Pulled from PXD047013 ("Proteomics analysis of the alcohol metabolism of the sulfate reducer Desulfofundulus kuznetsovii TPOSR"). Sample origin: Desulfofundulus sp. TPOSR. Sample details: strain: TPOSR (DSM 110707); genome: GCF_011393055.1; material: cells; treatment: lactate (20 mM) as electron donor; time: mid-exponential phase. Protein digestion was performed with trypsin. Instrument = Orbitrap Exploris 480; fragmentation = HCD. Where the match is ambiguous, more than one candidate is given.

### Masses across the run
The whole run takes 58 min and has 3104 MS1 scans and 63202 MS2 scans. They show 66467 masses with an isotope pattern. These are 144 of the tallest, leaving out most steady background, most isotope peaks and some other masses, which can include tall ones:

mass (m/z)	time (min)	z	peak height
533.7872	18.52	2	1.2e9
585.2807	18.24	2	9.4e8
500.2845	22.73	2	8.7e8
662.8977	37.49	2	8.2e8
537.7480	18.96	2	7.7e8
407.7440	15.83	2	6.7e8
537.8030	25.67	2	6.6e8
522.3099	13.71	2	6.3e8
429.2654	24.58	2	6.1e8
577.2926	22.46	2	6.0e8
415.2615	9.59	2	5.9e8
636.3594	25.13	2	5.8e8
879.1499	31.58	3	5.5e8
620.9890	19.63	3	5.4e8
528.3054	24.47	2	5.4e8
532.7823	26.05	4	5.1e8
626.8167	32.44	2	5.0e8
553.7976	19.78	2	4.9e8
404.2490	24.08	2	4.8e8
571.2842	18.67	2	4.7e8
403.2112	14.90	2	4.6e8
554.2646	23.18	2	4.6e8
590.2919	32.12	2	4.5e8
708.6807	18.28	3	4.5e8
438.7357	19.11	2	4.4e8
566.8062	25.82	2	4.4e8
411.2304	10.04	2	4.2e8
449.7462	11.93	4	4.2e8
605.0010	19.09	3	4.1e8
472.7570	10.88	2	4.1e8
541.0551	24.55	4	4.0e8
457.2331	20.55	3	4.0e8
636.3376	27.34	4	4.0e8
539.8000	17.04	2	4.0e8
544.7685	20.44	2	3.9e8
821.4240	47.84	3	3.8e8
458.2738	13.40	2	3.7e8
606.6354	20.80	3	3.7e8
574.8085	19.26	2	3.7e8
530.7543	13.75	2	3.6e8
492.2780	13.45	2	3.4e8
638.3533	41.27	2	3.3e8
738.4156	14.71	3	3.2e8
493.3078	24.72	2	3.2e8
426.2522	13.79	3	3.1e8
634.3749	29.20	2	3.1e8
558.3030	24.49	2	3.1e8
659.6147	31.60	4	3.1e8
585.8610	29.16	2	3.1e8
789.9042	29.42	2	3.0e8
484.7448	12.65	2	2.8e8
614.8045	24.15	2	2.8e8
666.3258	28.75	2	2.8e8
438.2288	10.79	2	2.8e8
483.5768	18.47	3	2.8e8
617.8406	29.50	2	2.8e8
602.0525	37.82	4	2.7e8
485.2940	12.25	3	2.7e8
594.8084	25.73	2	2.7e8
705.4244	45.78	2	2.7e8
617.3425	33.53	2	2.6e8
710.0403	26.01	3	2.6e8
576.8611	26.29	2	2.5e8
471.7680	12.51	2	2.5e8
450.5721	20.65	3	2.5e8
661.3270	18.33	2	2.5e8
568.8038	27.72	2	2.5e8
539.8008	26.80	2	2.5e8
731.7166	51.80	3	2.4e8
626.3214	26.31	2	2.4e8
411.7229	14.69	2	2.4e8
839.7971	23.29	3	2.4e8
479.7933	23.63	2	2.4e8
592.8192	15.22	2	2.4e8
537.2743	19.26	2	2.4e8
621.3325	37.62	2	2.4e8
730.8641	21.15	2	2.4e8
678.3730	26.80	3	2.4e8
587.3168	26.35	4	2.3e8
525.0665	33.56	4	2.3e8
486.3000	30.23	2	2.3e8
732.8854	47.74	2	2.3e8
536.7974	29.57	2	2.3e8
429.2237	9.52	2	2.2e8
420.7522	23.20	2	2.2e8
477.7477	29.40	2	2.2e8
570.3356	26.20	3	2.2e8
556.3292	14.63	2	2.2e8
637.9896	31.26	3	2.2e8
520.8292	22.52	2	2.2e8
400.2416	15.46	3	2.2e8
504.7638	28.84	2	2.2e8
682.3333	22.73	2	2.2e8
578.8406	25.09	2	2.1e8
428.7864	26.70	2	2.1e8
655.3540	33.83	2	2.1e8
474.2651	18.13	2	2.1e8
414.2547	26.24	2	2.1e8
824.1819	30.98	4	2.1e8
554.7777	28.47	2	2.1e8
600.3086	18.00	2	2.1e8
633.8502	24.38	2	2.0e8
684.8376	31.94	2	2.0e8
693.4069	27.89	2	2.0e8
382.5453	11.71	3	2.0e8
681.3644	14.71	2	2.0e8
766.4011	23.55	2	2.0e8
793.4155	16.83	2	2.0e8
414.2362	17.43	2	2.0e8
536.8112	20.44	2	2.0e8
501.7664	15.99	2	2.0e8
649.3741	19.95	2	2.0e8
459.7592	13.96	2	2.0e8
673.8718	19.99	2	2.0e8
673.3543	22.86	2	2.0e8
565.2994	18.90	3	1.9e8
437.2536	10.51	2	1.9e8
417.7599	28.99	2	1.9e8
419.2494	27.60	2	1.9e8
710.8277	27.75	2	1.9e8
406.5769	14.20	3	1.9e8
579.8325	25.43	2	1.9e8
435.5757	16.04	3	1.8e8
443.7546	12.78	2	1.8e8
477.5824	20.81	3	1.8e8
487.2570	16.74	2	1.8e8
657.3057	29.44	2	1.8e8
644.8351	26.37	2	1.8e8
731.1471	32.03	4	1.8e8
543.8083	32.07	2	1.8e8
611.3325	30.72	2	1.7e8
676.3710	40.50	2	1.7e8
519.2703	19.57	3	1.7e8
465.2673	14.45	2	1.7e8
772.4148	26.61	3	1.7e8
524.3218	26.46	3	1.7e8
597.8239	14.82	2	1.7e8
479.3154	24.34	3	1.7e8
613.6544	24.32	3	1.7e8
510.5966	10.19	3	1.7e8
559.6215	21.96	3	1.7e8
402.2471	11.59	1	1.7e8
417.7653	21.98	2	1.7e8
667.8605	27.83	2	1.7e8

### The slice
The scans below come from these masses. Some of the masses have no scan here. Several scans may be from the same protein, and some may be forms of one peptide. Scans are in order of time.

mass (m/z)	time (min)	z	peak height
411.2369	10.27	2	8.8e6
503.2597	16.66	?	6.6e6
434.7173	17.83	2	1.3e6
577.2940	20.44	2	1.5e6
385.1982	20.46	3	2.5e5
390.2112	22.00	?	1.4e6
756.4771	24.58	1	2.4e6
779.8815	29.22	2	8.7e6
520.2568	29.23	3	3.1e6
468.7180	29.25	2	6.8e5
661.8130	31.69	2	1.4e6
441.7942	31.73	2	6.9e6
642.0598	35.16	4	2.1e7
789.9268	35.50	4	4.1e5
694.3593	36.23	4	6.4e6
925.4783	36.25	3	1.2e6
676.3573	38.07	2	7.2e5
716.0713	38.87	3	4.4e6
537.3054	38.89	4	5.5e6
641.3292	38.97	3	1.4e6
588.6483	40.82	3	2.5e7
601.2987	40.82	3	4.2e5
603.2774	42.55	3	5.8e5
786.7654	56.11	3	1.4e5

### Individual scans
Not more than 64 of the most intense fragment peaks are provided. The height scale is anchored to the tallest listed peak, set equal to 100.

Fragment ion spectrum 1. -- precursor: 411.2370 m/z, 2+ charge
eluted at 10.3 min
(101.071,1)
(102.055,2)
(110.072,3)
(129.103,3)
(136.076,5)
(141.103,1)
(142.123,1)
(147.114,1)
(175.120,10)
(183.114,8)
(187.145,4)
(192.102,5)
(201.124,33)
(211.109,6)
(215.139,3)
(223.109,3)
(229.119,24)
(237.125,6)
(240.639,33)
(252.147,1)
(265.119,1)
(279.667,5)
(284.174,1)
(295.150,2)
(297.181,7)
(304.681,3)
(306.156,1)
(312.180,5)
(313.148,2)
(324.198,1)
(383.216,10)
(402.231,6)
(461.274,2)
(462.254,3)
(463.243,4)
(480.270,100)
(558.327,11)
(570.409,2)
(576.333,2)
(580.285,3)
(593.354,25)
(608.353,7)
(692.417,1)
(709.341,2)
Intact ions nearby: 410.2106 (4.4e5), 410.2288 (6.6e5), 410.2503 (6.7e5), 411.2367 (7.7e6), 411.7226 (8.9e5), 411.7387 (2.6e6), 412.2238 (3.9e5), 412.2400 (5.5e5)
Proposed peptides:
1. EVLPAHR (confidence 99%)
From: 2-oxoglutarate ferredoxin oxidoreductase subunit gamma (SAMN02745219_02232, A0A1M6I7J1, Desulfofundulus thermosubterraneus)
Marked peaks:
175.120  y1
312.180  y2
383.216  y3
480.270  y4
240.639  y4++
593.354  y5
297.181  y5++
692.417  y6
229.119  b2
295.150  y2-NH3
463.243  y4-NH3
576.333  y5-NH3
211.109  b2-H2O
102.055  a1
201.124  a2
402.231  prec-H2O++
306.156  internal PAH
110.072  H immonium

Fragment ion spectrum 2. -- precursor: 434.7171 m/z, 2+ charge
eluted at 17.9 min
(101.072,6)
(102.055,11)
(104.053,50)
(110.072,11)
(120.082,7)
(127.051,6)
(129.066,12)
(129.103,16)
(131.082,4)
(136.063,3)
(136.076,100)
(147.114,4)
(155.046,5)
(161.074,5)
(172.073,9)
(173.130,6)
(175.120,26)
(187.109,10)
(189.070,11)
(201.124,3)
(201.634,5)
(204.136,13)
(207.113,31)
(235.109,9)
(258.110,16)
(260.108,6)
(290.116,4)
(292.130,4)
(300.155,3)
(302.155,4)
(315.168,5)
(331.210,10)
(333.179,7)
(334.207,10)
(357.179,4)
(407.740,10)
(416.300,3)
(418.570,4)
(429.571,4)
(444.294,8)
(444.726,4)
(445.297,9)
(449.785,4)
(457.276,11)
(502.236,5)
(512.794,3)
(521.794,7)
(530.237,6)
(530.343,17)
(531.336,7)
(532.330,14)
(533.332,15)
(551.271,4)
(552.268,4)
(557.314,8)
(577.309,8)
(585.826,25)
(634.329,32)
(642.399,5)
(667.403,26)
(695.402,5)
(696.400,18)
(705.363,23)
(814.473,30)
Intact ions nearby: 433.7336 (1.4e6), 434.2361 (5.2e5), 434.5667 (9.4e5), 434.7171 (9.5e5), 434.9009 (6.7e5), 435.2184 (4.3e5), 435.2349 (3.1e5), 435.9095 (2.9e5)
Proposed peptides:
1. YAGMLEGK (confidence 99%)
From: 2-oxoglutarate ferredoxin oxidoreductase subunit gamma (SAMN02745219_02232, A0A1M6I7J1, Desulfofundulus thermosubterraneus)
Marked peaks:
147.114  y1
204.136  y2
333.179  y3
577.309  y5
634.329  y6
705.363  y7
235.109  b2
292.130  b3
129.103  y1-H2O
187.109  y2-NH3
315.168  y3-H2O
207.113  a2
260.108  internal AGM
300.155  internal LEG
302.155  internal GML
102.055  E immonium
104.053  M immonium
136.076  Y immonium

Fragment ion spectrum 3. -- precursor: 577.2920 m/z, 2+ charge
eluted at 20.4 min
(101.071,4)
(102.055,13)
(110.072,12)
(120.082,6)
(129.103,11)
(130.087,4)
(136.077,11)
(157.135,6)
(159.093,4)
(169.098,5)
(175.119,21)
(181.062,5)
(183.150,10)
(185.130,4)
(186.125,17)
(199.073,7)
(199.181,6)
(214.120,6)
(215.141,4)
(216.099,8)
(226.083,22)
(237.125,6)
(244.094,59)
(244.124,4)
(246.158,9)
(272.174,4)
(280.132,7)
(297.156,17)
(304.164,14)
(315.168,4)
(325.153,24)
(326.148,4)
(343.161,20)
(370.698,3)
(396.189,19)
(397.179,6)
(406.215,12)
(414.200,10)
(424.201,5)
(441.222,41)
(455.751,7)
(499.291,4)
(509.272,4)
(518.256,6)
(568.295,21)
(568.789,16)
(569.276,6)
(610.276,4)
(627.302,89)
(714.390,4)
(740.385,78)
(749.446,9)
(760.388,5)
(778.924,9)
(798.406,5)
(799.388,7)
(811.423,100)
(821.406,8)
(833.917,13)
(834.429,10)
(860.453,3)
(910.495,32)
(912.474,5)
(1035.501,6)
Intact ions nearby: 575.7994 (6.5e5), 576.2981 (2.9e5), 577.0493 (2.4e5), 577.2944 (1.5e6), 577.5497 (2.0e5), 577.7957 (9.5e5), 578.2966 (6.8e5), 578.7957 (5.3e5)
Proposed peptides:
1. ENVALWHER (confidence 99%)
From: Adenylosuccinate lyase (SAMN02745219_02436, A0A1M6IVM6, Desulfofundulus thermosubterraneus)
Marked peaks:
175.119  y1
304.164  y2
441.222  y3
627.302  y4
740.385  y5
370.698  y5++
811.423  y6
406.215  y6++
910.495  y7
455.751  y7++
244.094  b2
343.161  b3
414.200  b4
424.201  y3-NH3
610.276  y4-NH3
226.083  b2-H2O
325.153  b3-H2O
396.189  b4-H2O
509.272  b5-H2O
102.055  a1
216.099  a2
315.168  a3
157.135  internal AL-CO
185.130  internal AL
186.125  internal NV-CO
214.120  internal NV
110.072  H immonium
159.093  W immonium

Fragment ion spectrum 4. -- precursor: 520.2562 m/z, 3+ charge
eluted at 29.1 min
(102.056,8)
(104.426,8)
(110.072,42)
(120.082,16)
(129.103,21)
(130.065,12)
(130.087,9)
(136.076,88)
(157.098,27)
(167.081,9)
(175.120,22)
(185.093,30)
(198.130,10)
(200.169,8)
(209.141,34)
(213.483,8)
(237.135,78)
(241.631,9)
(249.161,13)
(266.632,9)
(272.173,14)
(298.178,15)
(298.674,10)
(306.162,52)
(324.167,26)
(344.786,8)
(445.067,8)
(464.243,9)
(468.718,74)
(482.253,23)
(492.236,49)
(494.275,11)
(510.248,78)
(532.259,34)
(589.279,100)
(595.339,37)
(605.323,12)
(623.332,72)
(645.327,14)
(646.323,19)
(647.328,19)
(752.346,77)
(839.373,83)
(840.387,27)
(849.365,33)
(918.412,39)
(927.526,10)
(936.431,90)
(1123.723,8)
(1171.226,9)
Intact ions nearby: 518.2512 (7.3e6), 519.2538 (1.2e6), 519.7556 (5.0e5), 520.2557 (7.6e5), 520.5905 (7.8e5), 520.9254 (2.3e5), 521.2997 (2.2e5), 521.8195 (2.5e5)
Proposed peptides:
1. HVSWIPSYGPEMR (confidence 99%)
From: 2-oxoglutarate ferredoxin oxidoreductase subunit gamma (SAMN02745219_02232, A0A1M6I7J1, Desulfofundulus thermosubterraneus)
Marked peaks:
175.120  y1
306.162  y2
532.259  y4
266.632  y4++
589.279  y5
752.346  y6
839.373  y7
936.431  y8
468.718  y8++
237.135  b2
324.167  b3
510.248  b4
623.332  b5
918.412  y8-H2O
492.236  b4-H2O
605.323  b5-H2O
209.141  a2
482.253  a4
595.339  a5
157.098  internal PS-CO
167.081  internal PS-H2O
185.093  internal PS
298.178  internal IPS
102.056  E immonium
110.072  H immonium
136.076  Y immonium

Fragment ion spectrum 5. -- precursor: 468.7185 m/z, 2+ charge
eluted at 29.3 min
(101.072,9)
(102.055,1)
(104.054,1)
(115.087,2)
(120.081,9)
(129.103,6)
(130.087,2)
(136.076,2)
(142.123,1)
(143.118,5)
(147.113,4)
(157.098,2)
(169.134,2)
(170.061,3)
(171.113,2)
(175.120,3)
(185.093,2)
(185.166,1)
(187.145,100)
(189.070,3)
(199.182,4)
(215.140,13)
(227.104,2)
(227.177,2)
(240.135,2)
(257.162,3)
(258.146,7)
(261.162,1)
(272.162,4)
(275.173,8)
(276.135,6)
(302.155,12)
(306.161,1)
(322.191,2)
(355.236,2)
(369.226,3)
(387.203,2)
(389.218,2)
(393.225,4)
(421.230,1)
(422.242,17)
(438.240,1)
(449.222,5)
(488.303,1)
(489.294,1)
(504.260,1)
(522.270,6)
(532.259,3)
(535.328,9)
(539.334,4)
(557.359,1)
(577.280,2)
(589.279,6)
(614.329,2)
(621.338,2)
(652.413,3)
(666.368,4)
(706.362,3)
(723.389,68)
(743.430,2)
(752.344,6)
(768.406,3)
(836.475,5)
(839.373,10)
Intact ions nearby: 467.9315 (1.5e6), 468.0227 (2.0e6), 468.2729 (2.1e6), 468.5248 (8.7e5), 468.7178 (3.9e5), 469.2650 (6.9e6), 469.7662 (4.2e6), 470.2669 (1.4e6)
Relative to scan 4, this peptide measures about 622.32 Da lighter. The two peak together, so the shorter may have broken off the longer in the ion source. Shared peaks include scan 4's y1, y2, y4, y5, y6 and y7.
Proposed peptides:
1. PSYGPEMR (confidence 90%)
From: 2-oxoglutarate ferredoxin oxidoreductase subunit gamma (SAMN02745219_02232, A0A1M6I7J1, Desulfofundulus thermosubterraneus)
Marked peaks:
175.120  y1
306.161  y2
532.259  y4
589.279  y5
752.344  y6
839.373  y7
185.093  b2
157.098  a2
102.055  E immonium
104.054  M immonium
136.076  Y immonium

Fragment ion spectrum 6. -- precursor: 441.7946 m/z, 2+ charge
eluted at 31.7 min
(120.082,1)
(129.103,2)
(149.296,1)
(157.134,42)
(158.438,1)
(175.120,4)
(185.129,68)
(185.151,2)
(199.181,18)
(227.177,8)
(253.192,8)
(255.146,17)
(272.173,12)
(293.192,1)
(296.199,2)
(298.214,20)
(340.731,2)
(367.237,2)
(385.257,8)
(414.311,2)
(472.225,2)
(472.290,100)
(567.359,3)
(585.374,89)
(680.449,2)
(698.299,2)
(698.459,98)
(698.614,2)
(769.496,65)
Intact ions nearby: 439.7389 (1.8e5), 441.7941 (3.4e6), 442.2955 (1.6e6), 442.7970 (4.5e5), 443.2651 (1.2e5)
Proposed peptides:
1. IALLSIPR (confidence 99%)
From: Transcriptional attenuator, LytR family (SAMN02745219_02173, A0A1M6I0U6, Desulfofundulus thermosubterraneus)
Marked peaks:
175.120  y1
272.173  y2
385.257  y3
472.290  y4
585.374  y5
293.192  y5++
698.459  y6
769.496  y7
185.129  b2
298.214  b3
255.146  y2-NH3
567.359  y5-H2O
680.449  y6-H2O
340.731  y6-H2O++
157.134  a2
199.181  internal LL-CO
227.177  internal LL

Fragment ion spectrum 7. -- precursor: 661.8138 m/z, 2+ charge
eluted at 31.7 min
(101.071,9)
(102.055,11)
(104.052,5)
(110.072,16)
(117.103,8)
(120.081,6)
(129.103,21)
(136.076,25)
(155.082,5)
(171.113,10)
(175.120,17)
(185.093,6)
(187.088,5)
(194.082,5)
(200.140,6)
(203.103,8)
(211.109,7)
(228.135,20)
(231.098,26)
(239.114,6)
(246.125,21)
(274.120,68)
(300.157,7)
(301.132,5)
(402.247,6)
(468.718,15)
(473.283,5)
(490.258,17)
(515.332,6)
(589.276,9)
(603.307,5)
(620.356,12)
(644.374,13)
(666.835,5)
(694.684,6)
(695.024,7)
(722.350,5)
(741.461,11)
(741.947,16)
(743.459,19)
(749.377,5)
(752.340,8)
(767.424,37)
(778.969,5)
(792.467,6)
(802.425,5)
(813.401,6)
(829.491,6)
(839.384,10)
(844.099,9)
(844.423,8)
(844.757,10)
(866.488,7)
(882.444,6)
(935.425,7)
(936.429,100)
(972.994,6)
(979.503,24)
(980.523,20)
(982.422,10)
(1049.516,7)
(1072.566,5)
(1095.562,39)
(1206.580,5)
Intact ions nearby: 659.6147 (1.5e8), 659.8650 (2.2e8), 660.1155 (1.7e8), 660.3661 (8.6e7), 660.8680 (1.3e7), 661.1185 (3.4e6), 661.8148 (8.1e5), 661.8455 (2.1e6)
Compared with scan 4, the neutral mass is about 236.13 Da lighter. The peaks in common include scan 4's y1, y5, y6, y7, y8 and y8++. Shifted by that mass: that scan's b4 to 274.120 (b2 here).
Proposed peptides:
1. SWIPSYGPEMR (confidence 99%)
From: 2-oxoglutarate ferredoxin oxidoreductase subunit gamma (SAMN02745219_02232, A0A1M6I7J1, Desulfofundulus thermosubterraneus)
Marked peaks:
175.120  y1
589.276  y5
752.340  y6
839.384  y7
936.429  y8
468.718  y8++
1049.516  y9
274.120  b2
246.125  a2
102.055  E immonium
104.052  M immonium
136.076  Y immonium

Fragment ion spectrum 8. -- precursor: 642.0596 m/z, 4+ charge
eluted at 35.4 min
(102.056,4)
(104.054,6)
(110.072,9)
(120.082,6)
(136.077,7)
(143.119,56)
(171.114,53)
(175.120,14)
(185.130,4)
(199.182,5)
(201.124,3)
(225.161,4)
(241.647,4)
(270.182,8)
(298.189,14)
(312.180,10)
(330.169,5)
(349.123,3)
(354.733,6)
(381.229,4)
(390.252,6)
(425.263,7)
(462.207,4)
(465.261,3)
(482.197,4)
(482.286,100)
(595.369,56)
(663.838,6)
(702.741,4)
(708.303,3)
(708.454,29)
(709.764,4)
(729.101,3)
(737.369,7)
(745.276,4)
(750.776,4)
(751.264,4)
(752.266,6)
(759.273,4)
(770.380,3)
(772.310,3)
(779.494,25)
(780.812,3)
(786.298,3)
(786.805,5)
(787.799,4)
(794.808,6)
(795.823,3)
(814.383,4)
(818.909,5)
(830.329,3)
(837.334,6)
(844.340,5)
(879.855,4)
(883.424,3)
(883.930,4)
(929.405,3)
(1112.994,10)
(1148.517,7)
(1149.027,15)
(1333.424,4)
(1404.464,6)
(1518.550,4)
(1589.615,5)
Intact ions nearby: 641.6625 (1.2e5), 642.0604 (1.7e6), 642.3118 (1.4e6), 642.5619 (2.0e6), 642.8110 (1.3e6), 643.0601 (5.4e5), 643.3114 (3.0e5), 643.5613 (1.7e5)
Proposed peptides:
1. TDILEVEEYFAQGQKGSSAMPHK (confidence 90%)
From: Adenylosuccinate lyase (SAMN02745219_02436, A0A1M6IVM6, Desulfofundulus thermosubterraneus)
Marked peaks:
381.229  y3
814.383  y8
663.838  y13++
737.369  y14++
818.909  y15++
883.424  y16++
330.169  b3
102.056  E immonium
104.054  M immonium
110.072  H immonium
120.082  F immonium
136.077  Y immonium
883.930  y16++ isotope

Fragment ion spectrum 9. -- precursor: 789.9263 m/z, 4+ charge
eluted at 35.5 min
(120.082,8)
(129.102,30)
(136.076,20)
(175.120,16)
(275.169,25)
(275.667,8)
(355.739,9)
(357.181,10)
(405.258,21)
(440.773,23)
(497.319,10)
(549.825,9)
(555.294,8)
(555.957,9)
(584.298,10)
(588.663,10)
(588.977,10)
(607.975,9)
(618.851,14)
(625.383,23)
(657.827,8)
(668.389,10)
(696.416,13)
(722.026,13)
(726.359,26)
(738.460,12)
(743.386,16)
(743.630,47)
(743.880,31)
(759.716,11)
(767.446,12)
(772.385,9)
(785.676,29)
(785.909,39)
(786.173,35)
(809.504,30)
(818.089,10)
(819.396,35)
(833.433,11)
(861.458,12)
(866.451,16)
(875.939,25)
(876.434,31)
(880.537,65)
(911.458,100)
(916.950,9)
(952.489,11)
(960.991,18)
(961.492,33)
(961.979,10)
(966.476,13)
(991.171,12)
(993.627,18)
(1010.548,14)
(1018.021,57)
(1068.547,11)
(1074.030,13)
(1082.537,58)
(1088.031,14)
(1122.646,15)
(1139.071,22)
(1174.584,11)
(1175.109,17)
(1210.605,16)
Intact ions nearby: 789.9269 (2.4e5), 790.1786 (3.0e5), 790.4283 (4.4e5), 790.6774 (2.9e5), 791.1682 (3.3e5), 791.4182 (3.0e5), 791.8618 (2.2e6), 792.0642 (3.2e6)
Proposed peptides:
1. ILRGNALAALENVALWHERDISHSSVER (confidence 90%)
From: Adenylosuccinate lyase (SAMN02745219_02436, A0A1M6IVM6, Desulfofundulus thermosubterraneus)
Marked peaks:
175.120  y1
657.827  y11++
726.359  y12++
819.396  y13++
875.939  y14++
584.298  y14+++
911.458  y15++
607.975  y15+++
960.991  y16++
1018.021  y17++
1082.537  y18++
722.026  y18+++
1139.071  y19++
759.716  y19+++
1174.584  y20++
625.383  b6
738.460  b7
809.504  b8
405.258  b8++
880.537  b9
440.773  b9++
993.627  b10
497.319  b10++
618.851  b12++
668.389  b13++
952.489  y16-NH3++
1074.030  y18-NH3++
785.676  prec-NH3++++
357.181  internal LEN
876.434  y14++ isotope
961.492  y16++ isotope

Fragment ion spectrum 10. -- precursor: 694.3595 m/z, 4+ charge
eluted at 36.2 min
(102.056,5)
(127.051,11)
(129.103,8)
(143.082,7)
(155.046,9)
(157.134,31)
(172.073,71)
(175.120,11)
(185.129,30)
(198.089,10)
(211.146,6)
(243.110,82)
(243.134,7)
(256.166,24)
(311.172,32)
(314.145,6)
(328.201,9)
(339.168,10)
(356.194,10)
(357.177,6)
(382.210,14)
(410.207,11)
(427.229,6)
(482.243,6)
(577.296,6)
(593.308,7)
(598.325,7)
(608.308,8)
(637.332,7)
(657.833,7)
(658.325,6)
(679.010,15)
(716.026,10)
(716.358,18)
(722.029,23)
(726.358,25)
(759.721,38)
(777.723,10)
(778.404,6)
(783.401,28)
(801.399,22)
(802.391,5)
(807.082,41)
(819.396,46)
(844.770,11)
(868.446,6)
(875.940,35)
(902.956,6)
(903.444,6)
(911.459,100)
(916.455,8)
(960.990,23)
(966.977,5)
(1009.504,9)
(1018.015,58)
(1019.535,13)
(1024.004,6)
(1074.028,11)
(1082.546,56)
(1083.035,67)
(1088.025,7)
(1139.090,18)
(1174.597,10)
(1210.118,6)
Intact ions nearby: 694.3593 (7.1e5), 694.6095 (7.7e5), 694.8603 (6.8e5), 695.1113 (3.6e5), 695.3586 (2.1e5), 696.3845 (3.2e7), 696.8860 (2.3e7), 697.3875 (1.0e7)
Compared with scan 9, the neutral mass is about 382.27 Da lighter. Recurring here: that scan's y15++, y16++, y17++, y18++, y18+++, y19++, y19+++ and y20++. Shifted by that mass: that scan's b6 to 243.110 (b3 here), b7 to 356.194 (b4 here), b8 to 427.229 (b5 here).
Proposed peptides:
1. GNALAALENVALWHERDISHSSVER (confidence 99%)
From: Adenylosuccinate lyase (SAMN02745219_02436, A0A1M6IVM6, Desulfofundulus thermosubterraneus)
Marked peaks:
175.120  y1
577.296  y5
801.399  y7
593.308  y10++
657.833  y11++
726.358  y12++
819.396  y13++
875.940  y14++
911.459  y15++
960.990  y16++
1018.015  y17++
679.010  y17+++
1082.546  y18++
722.029  y18+++
1139.090  y19++
759.721  y19+++
1174.597  y20++
783.401  y20+++
1210.118  y21++
807.082  y21+++
844.770  y22+++
868.446  y23+++
172.073  b2
243.110  b3
356.194  b4
427.229  b5
902.956  y15-NH3++
1009.504  y17-NH3++
1074.028  y18-NH3++
155.046  b2-NH3
339.168  b4-NH3
410.207  b5-NH3
328.201  a4
143.082  internal AA
157.134  internal AL-CO
185.129  internal AL
243.134  internal LE
256.166  internal ALA
357.177  internal LEN
102.056  E immonium

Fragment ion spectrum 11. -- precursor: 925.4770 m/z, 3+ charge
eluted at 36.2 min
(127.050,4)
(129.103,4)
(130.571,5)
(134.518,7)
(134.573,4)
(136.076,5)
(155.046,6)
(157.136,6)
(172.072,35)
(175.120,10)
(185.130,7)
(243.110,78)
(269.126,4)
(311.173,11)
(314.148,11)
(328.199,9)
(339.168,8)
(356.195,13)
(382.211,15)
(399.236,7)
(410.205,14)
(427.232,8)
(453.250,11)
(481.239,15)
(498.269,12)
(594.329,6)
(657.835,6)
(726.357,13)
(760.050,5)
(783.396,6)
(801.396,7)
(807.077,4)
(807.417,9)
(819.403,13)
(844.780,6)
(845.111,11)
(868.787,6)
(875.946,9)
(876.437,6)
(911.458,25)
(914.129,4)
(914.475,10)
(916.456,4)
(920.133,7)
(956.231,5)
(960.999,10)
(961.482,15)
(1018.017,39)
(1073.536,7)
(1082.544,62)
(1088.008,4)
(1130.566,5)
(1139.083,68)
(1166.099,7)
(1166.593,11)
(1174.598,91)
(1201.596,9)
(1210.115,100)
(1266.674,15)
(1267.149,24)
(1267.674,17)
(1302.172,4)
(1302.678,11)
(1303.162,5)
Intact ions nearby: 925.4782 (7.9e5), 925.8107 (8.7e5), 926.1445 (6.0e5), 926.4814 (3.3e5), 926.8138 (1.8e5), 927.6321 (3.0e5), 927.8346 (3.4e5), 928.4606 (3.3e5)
The same neutral mass as scan 10, at another charge and at about the same time. Shared peaks include that scan's y15++, y16++, y17++, y18++, y19++, y20++, y21++ and y22+++.
Proposed peptides:
1. GNALAALENVALWHERDISHSSVER (confidence 99%)
From: Adenylosuccinate lyase (SAMN02745219_02436, A0A1M6IVM6, Desulfofundulus thermosubterraneus)
Marked peaks:
175.120  y1
801.396  y7
914.475  y8
657.835  y11++
726.357  y12++
819.403  y13++
875.946  y14++
911.458  y15++
960.999  y16++
1018.017  y17++
1082.544  y18++
1139.083  y19++
1174.598  y20++
1210.115  y21++
1266.674  y22++
844.780  y22+++
1302.172  y23++
172.072  b2
243.110  b3
356.195  b4
427.232  b5
498.269  b6
1073.536  y18-H2O++
1130.566  y19-NH3++
1166.099  y20-NH3++
1201.596  y21-NH3++
155.046  b2-NH3
339.168  b4-NH3
410.205  b5-NH3
481.239  b6-NH3
594.329  b7-NH3
328.199  a4
399.236  a5
157.136  internal AL-CO
185.130  internal AL
845.111  y22+++ isotope
1166.593  y20-NH3++ isotope
1302.678  y23++ isotope

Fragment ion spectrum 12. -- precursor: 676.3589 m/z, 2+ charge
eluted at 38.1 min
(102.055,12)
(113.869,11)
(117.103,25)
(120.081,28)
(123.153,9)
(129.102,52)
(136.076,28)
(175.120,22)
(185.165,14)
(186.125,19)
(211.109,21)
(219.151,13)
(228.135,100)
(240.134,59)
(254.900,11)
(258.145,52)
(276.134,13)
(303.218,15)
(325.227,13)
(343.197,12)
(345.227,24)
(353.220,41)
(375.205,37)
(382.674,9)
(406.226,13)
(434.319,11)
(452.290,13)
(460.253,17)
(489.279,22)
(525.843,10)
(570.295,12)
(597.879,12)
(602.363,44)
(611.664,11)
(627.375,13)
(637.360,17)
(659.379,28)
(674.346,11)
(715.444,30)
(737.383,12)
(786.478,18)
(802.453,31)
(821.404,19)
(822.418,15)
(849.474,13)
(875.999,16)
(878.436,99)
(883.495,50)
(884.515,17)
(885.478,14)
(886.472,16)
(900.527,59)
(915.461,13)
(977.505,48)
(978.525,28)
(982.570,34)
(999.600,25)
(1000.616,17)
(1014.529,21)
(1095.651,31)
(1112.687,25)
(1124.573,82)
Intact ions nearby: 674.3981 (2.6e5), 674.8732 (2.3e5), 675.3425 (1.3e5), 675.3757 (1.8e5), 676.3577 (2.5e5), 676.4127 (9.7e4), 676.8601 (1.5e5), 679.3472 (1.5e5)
Proposed peptides:
1. VQFVGFVDDLGR (confidence 99%)
From: 1,4-alpha-glucan branching enzyme (SAMN02745219_00624, A0A1M6CBA7, Desulfofundulus thermosubterraneus)
Marked peaks:
175.120  y1
345.227  y3
460.253  y4
674.346  y6
878.436  y8
977.505  y9
1124.573  y10
228.135  b2
375.205  b3
211.109  b2-NH3
120.081  F immonium

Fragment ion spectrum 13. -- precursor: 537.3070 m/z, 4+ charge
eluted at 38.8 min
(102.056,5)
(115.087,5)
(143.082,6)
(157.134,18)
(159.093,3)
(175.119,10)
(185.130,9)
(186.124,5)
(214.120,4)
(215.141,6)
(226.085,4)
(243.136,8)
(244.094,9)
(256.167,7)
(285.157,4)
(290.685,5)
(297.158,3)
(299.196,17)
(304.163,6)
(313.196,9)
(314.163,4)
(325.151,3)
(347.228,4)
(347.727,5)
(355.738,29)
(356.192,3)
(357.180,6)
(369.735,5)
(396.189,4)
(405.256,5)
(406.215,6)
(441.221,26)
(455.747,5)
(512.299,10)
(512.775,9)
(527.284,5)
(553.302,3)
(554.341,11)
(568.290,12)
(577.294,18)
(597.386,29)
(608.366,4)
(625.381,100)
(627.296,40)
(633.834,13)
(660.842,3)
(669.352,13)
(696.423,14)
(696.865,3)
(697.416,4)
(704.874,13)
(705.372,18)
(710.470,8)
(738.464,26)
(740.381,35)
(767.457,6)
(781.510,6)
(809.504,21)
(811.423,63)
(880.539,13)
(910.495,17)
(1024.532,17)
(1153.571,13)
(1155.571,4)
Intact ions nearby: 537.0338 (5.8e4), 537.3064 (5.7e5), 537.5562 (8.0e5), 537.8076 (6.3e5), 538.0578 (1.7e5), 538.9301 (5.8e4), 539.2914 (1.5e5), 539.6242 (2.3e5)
Relative to scan 3, this peptide measures about 992.63 Da heavier. The peaks in common include that scan's y2, y3, y4, y5, y6, y6++, y7 and y7++.
Proposed peptides:
1. ILRGNALAALENVALWHER (confidence 99%)
From: Adenylosuccinate lyase (SAMN02745219_02436, A0A1M6IVM6, Desulfofundulus thermosubterraneus)
Marked peaks:
175.119  y1
304.163  y2
441.221  y3
627.296  y4
740.381  y5
811.423  y6
406.215  y6++
910.495  y7
455.747  y7++
1024.532  y8
512.775  y8++
1153.571  y9
577.294  y9++
633.834  y10++
669.352  y11++
704.874  y12++
554.341  b5
625.381  b6
313.196  b6++
738.464  b7
369.735  b7++
809.504  b8
405.256  b8++
880.539  b9
568.290  y9-H2O++
660.842  y11-NH3++
597.386  a6
710.470  a7
781.510  a8
115.087  internal AA-CO
143.082  internal AA
157.134  internal AL-CO
185.130  internal AL
186.124  internal NV-CO
214.120  internal NV
215.141  internal LE-CO
226.085  internal EN-H2O
243.136  internal LE
244.094  internal EN
256.167  internal ALA
285.157  internal NVA
356.192  internal GNAL
357.180  internal LEN
102.056  E immonium
159.093  W immonium
705.372  y12++ isotope

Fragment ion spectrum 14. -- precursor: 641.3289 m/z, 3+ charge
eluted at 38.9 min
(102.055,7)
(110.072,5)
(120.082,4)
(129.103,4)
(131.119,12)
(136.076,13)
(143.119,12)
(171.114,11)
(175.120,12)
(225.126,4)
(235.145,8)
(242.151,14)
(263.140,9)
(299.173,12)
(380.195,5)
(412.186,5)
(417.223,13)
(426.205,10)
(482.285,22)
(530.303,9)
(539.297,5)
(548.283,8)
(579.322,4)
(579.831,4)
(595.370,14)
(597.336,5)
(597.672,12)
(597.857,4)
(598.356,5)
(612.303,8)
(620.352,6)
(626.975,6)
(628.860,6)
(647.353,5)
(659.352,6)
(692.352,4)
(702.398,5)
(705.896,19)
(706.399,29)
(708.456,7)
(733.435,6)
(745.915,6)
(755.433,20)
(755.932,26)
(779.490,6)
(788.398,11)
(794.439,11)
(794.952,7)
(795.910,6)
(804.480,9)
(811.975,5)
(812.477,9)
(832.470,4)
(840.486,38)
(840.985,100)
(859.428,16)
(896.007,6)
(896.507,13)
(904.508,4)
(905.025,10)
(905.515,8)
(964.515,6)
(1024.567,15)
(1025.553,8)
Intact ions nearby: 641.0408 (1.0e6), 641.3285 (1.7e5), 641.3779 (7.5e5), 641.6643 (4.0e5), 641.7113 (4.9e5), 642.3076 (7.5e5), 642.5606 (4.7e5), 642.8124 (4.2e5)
Proposed peptides:
1. VYYIPANELAEELGNAR (confidence 99%)
From: 2-oxoglutarate ferredoxin oxidoreductase subunit gamma (SAMN02745219_02232, A0A1M6I7J1, Desulfofundulus thermosubterraneus)
Marked peaks:
175.120  y1
417.223  y4
530.303  y5
659.352  y6
788.398  y7
859.428  y8
692.352  y13++
263.140  b2
426.205  b3
539.297  b4
235.145  a2
102.055  E immonium
136.076  Y immonium
Probably co-isolated: SGIGYALQVAFR, charge 2, m/z 641.36; its peaks: y5 620.352, y6 733.435, y7 804.480, y9 1024.567

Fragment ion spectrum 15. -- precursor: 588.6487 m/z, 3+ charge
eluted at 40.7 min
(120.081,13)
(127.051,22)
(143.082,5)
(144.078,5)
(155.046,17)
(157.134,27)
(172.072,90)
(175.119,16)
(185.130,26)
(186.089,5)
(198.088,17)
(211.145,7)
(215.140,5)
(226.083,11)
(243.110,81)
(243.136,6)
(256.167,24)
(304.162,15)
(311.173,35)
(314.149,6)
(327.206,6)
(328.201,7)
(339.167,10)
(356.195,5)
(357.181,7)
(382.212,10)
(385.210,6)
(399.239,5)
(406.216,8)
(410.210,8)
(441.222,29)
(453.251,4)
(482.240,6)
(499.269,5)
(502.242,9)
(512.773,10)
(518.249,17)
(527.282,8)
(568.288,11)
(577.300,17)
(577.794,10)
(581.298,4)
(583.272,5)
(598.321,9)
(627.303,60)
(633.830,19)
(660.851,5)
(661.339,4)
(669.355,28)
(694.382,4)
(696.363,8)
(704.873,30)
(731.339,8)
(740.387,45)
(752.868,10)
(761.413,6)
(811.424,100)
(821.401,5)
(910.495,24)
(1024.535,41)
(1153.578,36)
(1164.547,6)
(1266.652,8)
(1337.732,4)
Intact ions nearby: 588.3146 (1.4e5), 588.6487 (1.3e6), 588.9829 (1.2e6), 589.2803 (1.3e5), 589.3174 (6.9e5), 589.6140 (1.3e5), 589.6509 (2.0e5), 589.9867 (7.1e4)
Against scan 13, this peptide measures about 382.27 Da lighter. The peaks in common include that scan's y6, y6++, y7, y8++, y9, y10++, y11++ and y12++. Shifted by that mass: scan 13's b5 to 172.072 (b2 here), b6 to 243.110 (b3 here), b7 to 356.195 (b4 here).
Proposed peptides:
1. GNALAALENVALWHER (confidence 99%)
From: Adenylosuccinate lyase (SAMN02745219_02436, A0A1M6IVM6, Desulfofundulus thermosubterraneus)
Marked peaks:
175.119  y1
304.162  y2
441.222  y3
627.303  y4
811.424  y6
406.216  y6++
910.495  y7
512.773  y8++
1153.578  y9
633.830  y10++
669.355  y11++
704.873  y12++
761.413  y13++
172.072  b2
243.110  b3
356.195  b4
568.288  y9-H2O++
696.363  y12-NH3++
155.046  b2-NH3
226.083  b3-NH3
339.167  b4-NH3
144.078  a2
328.201  a4
143.082  internal AA
157.134  internal AL-CO
185.130  internal AL
186.089  internal NA
215.140  internal LE-CO
243.136  internal LE
256.167  internal ALA
327.206  internal ALAA
357.181  internal LEN
385.210  internal AALE

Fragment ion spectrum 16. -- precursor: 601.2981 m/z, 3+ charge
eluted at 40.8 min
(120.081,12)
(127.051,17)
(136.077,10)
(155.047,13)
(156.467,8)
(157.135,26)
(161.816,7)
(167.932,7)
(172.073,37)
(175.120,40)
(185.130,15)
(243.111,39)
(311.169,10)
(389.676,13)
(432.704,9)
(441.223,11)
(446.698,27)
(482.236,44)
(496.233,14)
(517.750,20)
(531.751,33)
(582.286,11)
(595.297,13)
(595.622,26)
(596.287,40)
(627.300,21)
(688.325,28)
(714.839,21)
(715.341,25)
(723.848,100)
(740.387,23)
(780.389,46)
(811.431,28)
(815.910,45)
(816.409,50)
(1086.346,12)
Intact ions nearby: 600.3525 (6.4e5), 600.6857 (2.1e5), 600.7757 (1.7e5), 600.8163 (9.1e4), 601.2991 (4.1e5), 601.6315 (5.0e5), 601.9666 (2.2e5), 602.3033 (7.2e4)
Relative to scan 15, this peptide measures about 37.95 Da heavier. Recurring here: that scan's b2, b3, y1, y3, y4 and y6. Moved by the same mass, divided by the ion's charge: that scan's y11++ to 688.325, y12++ to 723.848, y13++ to 780.389.
Proposed peptides:
1. GNALAALENVALWHER + a calcium ion in place of two protons (+37.947 Da) (site open) (confidence 90%)
From: Adenylosuccinate lyase (SAMN02745219_02436, A0A1M6IVM6, Desulfofundulus thermosubterraneus)
Marked peaks:
175.120  y1
441.223  y3
627.300  y4
740.387  y5
811.431  y6
688.325  y11++
723.848  y12++
780.389  y13++
815.910  y14++
582.286  y15+++
172.073  b2
243.111  b3
714.839  y12-H2O++
715.341  y12-NH3++
155.047  b2-NH3
595.297  prec-H2O+++
595.622  prec-NH3+++
157.135  internal AL-CO
185.130  internal AL
816.409  y14++ isotope

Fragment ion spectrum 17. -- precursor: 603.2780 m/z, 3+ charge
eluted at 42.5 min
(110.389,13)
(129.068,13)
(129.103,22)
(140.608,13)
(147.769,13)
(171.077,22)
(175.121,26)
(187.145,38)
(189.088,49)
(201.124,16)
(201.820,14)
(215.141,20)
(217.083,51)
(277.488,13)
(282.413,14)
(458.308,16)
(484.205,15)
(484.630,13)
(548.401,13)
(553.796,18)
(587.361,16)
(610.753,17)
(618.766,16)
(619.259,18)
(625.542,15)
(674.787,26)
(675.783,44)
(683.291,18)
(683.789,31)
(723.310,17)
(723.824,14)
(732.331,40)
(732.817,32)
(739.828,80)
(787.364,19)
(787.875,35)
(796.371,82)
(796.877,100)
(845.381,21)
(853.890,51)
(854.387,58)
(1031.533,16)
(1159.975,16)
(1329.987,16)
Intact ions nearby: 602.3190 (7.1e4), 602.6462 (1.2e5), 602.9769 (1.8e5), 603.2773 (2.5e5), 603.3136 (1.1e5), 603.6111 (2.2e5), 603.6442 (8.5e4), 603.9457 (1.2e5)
Proposed peptides: no confident match

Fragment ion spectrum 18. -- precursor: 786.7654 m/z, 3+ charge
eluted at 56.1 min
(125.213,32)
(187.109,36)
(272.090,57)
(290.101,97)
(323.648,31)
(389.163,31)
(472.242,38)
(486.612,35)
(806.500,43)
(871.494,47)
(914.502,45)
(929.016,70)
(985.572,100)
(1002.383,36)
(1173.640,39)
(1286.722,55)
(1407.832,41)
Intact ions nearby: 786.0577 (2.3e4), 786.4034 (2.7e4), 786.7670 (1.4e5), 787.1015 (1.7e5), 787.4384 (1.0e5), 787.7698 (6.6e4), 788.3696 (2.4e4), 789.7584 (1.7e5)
Proposed peptides:
1. SSDVLDTALAVLMKEAGQQILR (confidence 90%)
From: Adenylosuccinate lyase (SAMN02745219_02436, A0A1M6IVM6, Desulfofundulus thermosubterraneus)
Marked peaks:
914.502  y8
1173.640  y10
1286.722  y11
871.494  y16++
929.016  y17++
985.572  y18++
290.101  b3
389.163  b4
272.090  b3-H2O

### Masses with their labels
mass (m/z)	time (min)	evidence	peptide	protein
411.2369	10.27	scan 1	EVLPAHR	2-oxoglutarate ferredoxin oxidoreductase subunit gamma (A0A1M6I7J1)
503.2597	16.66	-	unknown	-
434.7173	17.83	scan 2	YAGMLEGK	2-oxoglutarate ferredoxin oxidoreductase subunit gamma (A0A1M6I7J1)
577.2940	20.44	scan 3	ENVALWHER	Adenylosuccinate lyase (A0A1M6IVM6)
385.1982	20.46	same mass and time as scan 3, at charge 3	ENVALWHER	Adenylosuccinate lyase (A0A1M6IVM6)
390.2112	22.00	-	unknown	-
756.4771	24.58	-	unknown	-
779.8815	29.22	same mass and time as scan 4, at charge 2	HVSWIPSYGPEMR	2-oxoglutarate ferredoxin oxidoreductase subunit gamma (A0A1M6I7J1)
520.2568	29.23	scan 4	HVSWIPSYGPEMR	2-oxoglutarate ferredoxin oxidoreductase subunit gamma (A0A1M6I7J1)
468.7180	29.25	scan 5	PSYGPEMR	2-oxoglutarate ferredoxin oxidoreductase subunit gamma (A0A1M6I7J1)
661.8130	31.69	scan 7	SWIPSYGPEMR	2-oxoglutarate ferredoxin oxidoreductase subunit gamma (A0A1M6I7J1)
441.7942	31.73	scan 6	IALLSIPR	Transcriptional attenuator, LytR family (A0A1M6I0U6)
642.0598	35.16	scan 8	TDILEVEEYFAQGQKGSSAMPHK	Adenylosuccinate lyase (A0A1M6IVM6)
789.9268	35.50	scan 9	ILRGNALAALENVALWHERDISHSSVER	Adenylosuccinate lyase (A0A1M6IVM6)
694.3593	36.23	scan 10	GNALAALENVALWHERDISHSSVER	Adenylosuccinate lyase (A0A1M6IVM6)
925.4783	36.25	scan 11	GNALAALENVALWHERDISHSSVER	Adenylosuccinate lyase (A0A1M6IVM6)
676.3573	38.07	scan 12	VQFVGFVDDLGR	1,4-alpha-glucan branching enzyme (A0A1M6CBA7)
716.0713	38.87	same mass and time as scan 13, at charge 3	ILRGNALAALENVALWHER	Adenylosuccinate lyase (A0A1M6IVM6)
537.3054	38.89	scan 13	ILRGNALAALENVALWHER	Adenylosuccinate lyase (A0A1M6IVM6)
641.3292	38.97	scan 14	VYYIPANELAEELGNAR	2-oxoglutarate ferredoxin oxidoreductase subunit gamma (A0A1M6I7J1)
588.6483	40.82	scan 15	GNALAALENVALWHER	Adenylosuccinate lyase (A0A1M6IVM6)
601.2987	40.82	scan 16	GNALAALENVALWHER, carrying a calcium ion in place of two protons (+37.947 Da) at an undetermined site	Adenylosuccinate lyase (A0A1M6IVM6)
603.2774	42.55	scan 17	unknown	-
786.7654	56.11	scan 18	SSDVLDTALAVLMKEAGQQILR	Adenylosuccinate lyase (A0A1M6IVM6)

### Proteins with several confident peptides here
- Scans 1, 2, 4, 5, 7 and 14: 6 peptides of 2-oxoglutarate ferredoxin oxidoreductase subunit gamma (SAMN02745219_02232, A0A1M6I7J1, Desulfofundulus thermosubterraneus). These scans cover residues 24-44, 109-125 and 153-159 of its 186 residues.
- Scans 3, 8, 9, 10, 11, 13, 15, 16 and 18: 7 peptides of Adenylosuccinate lyase (SAMN02745219_02436, A0A1M6IVM6, Desulfofundulus thermosubterraneus). These scans cover residues 94-115, 246-268 and 283-310 of its 430 residues.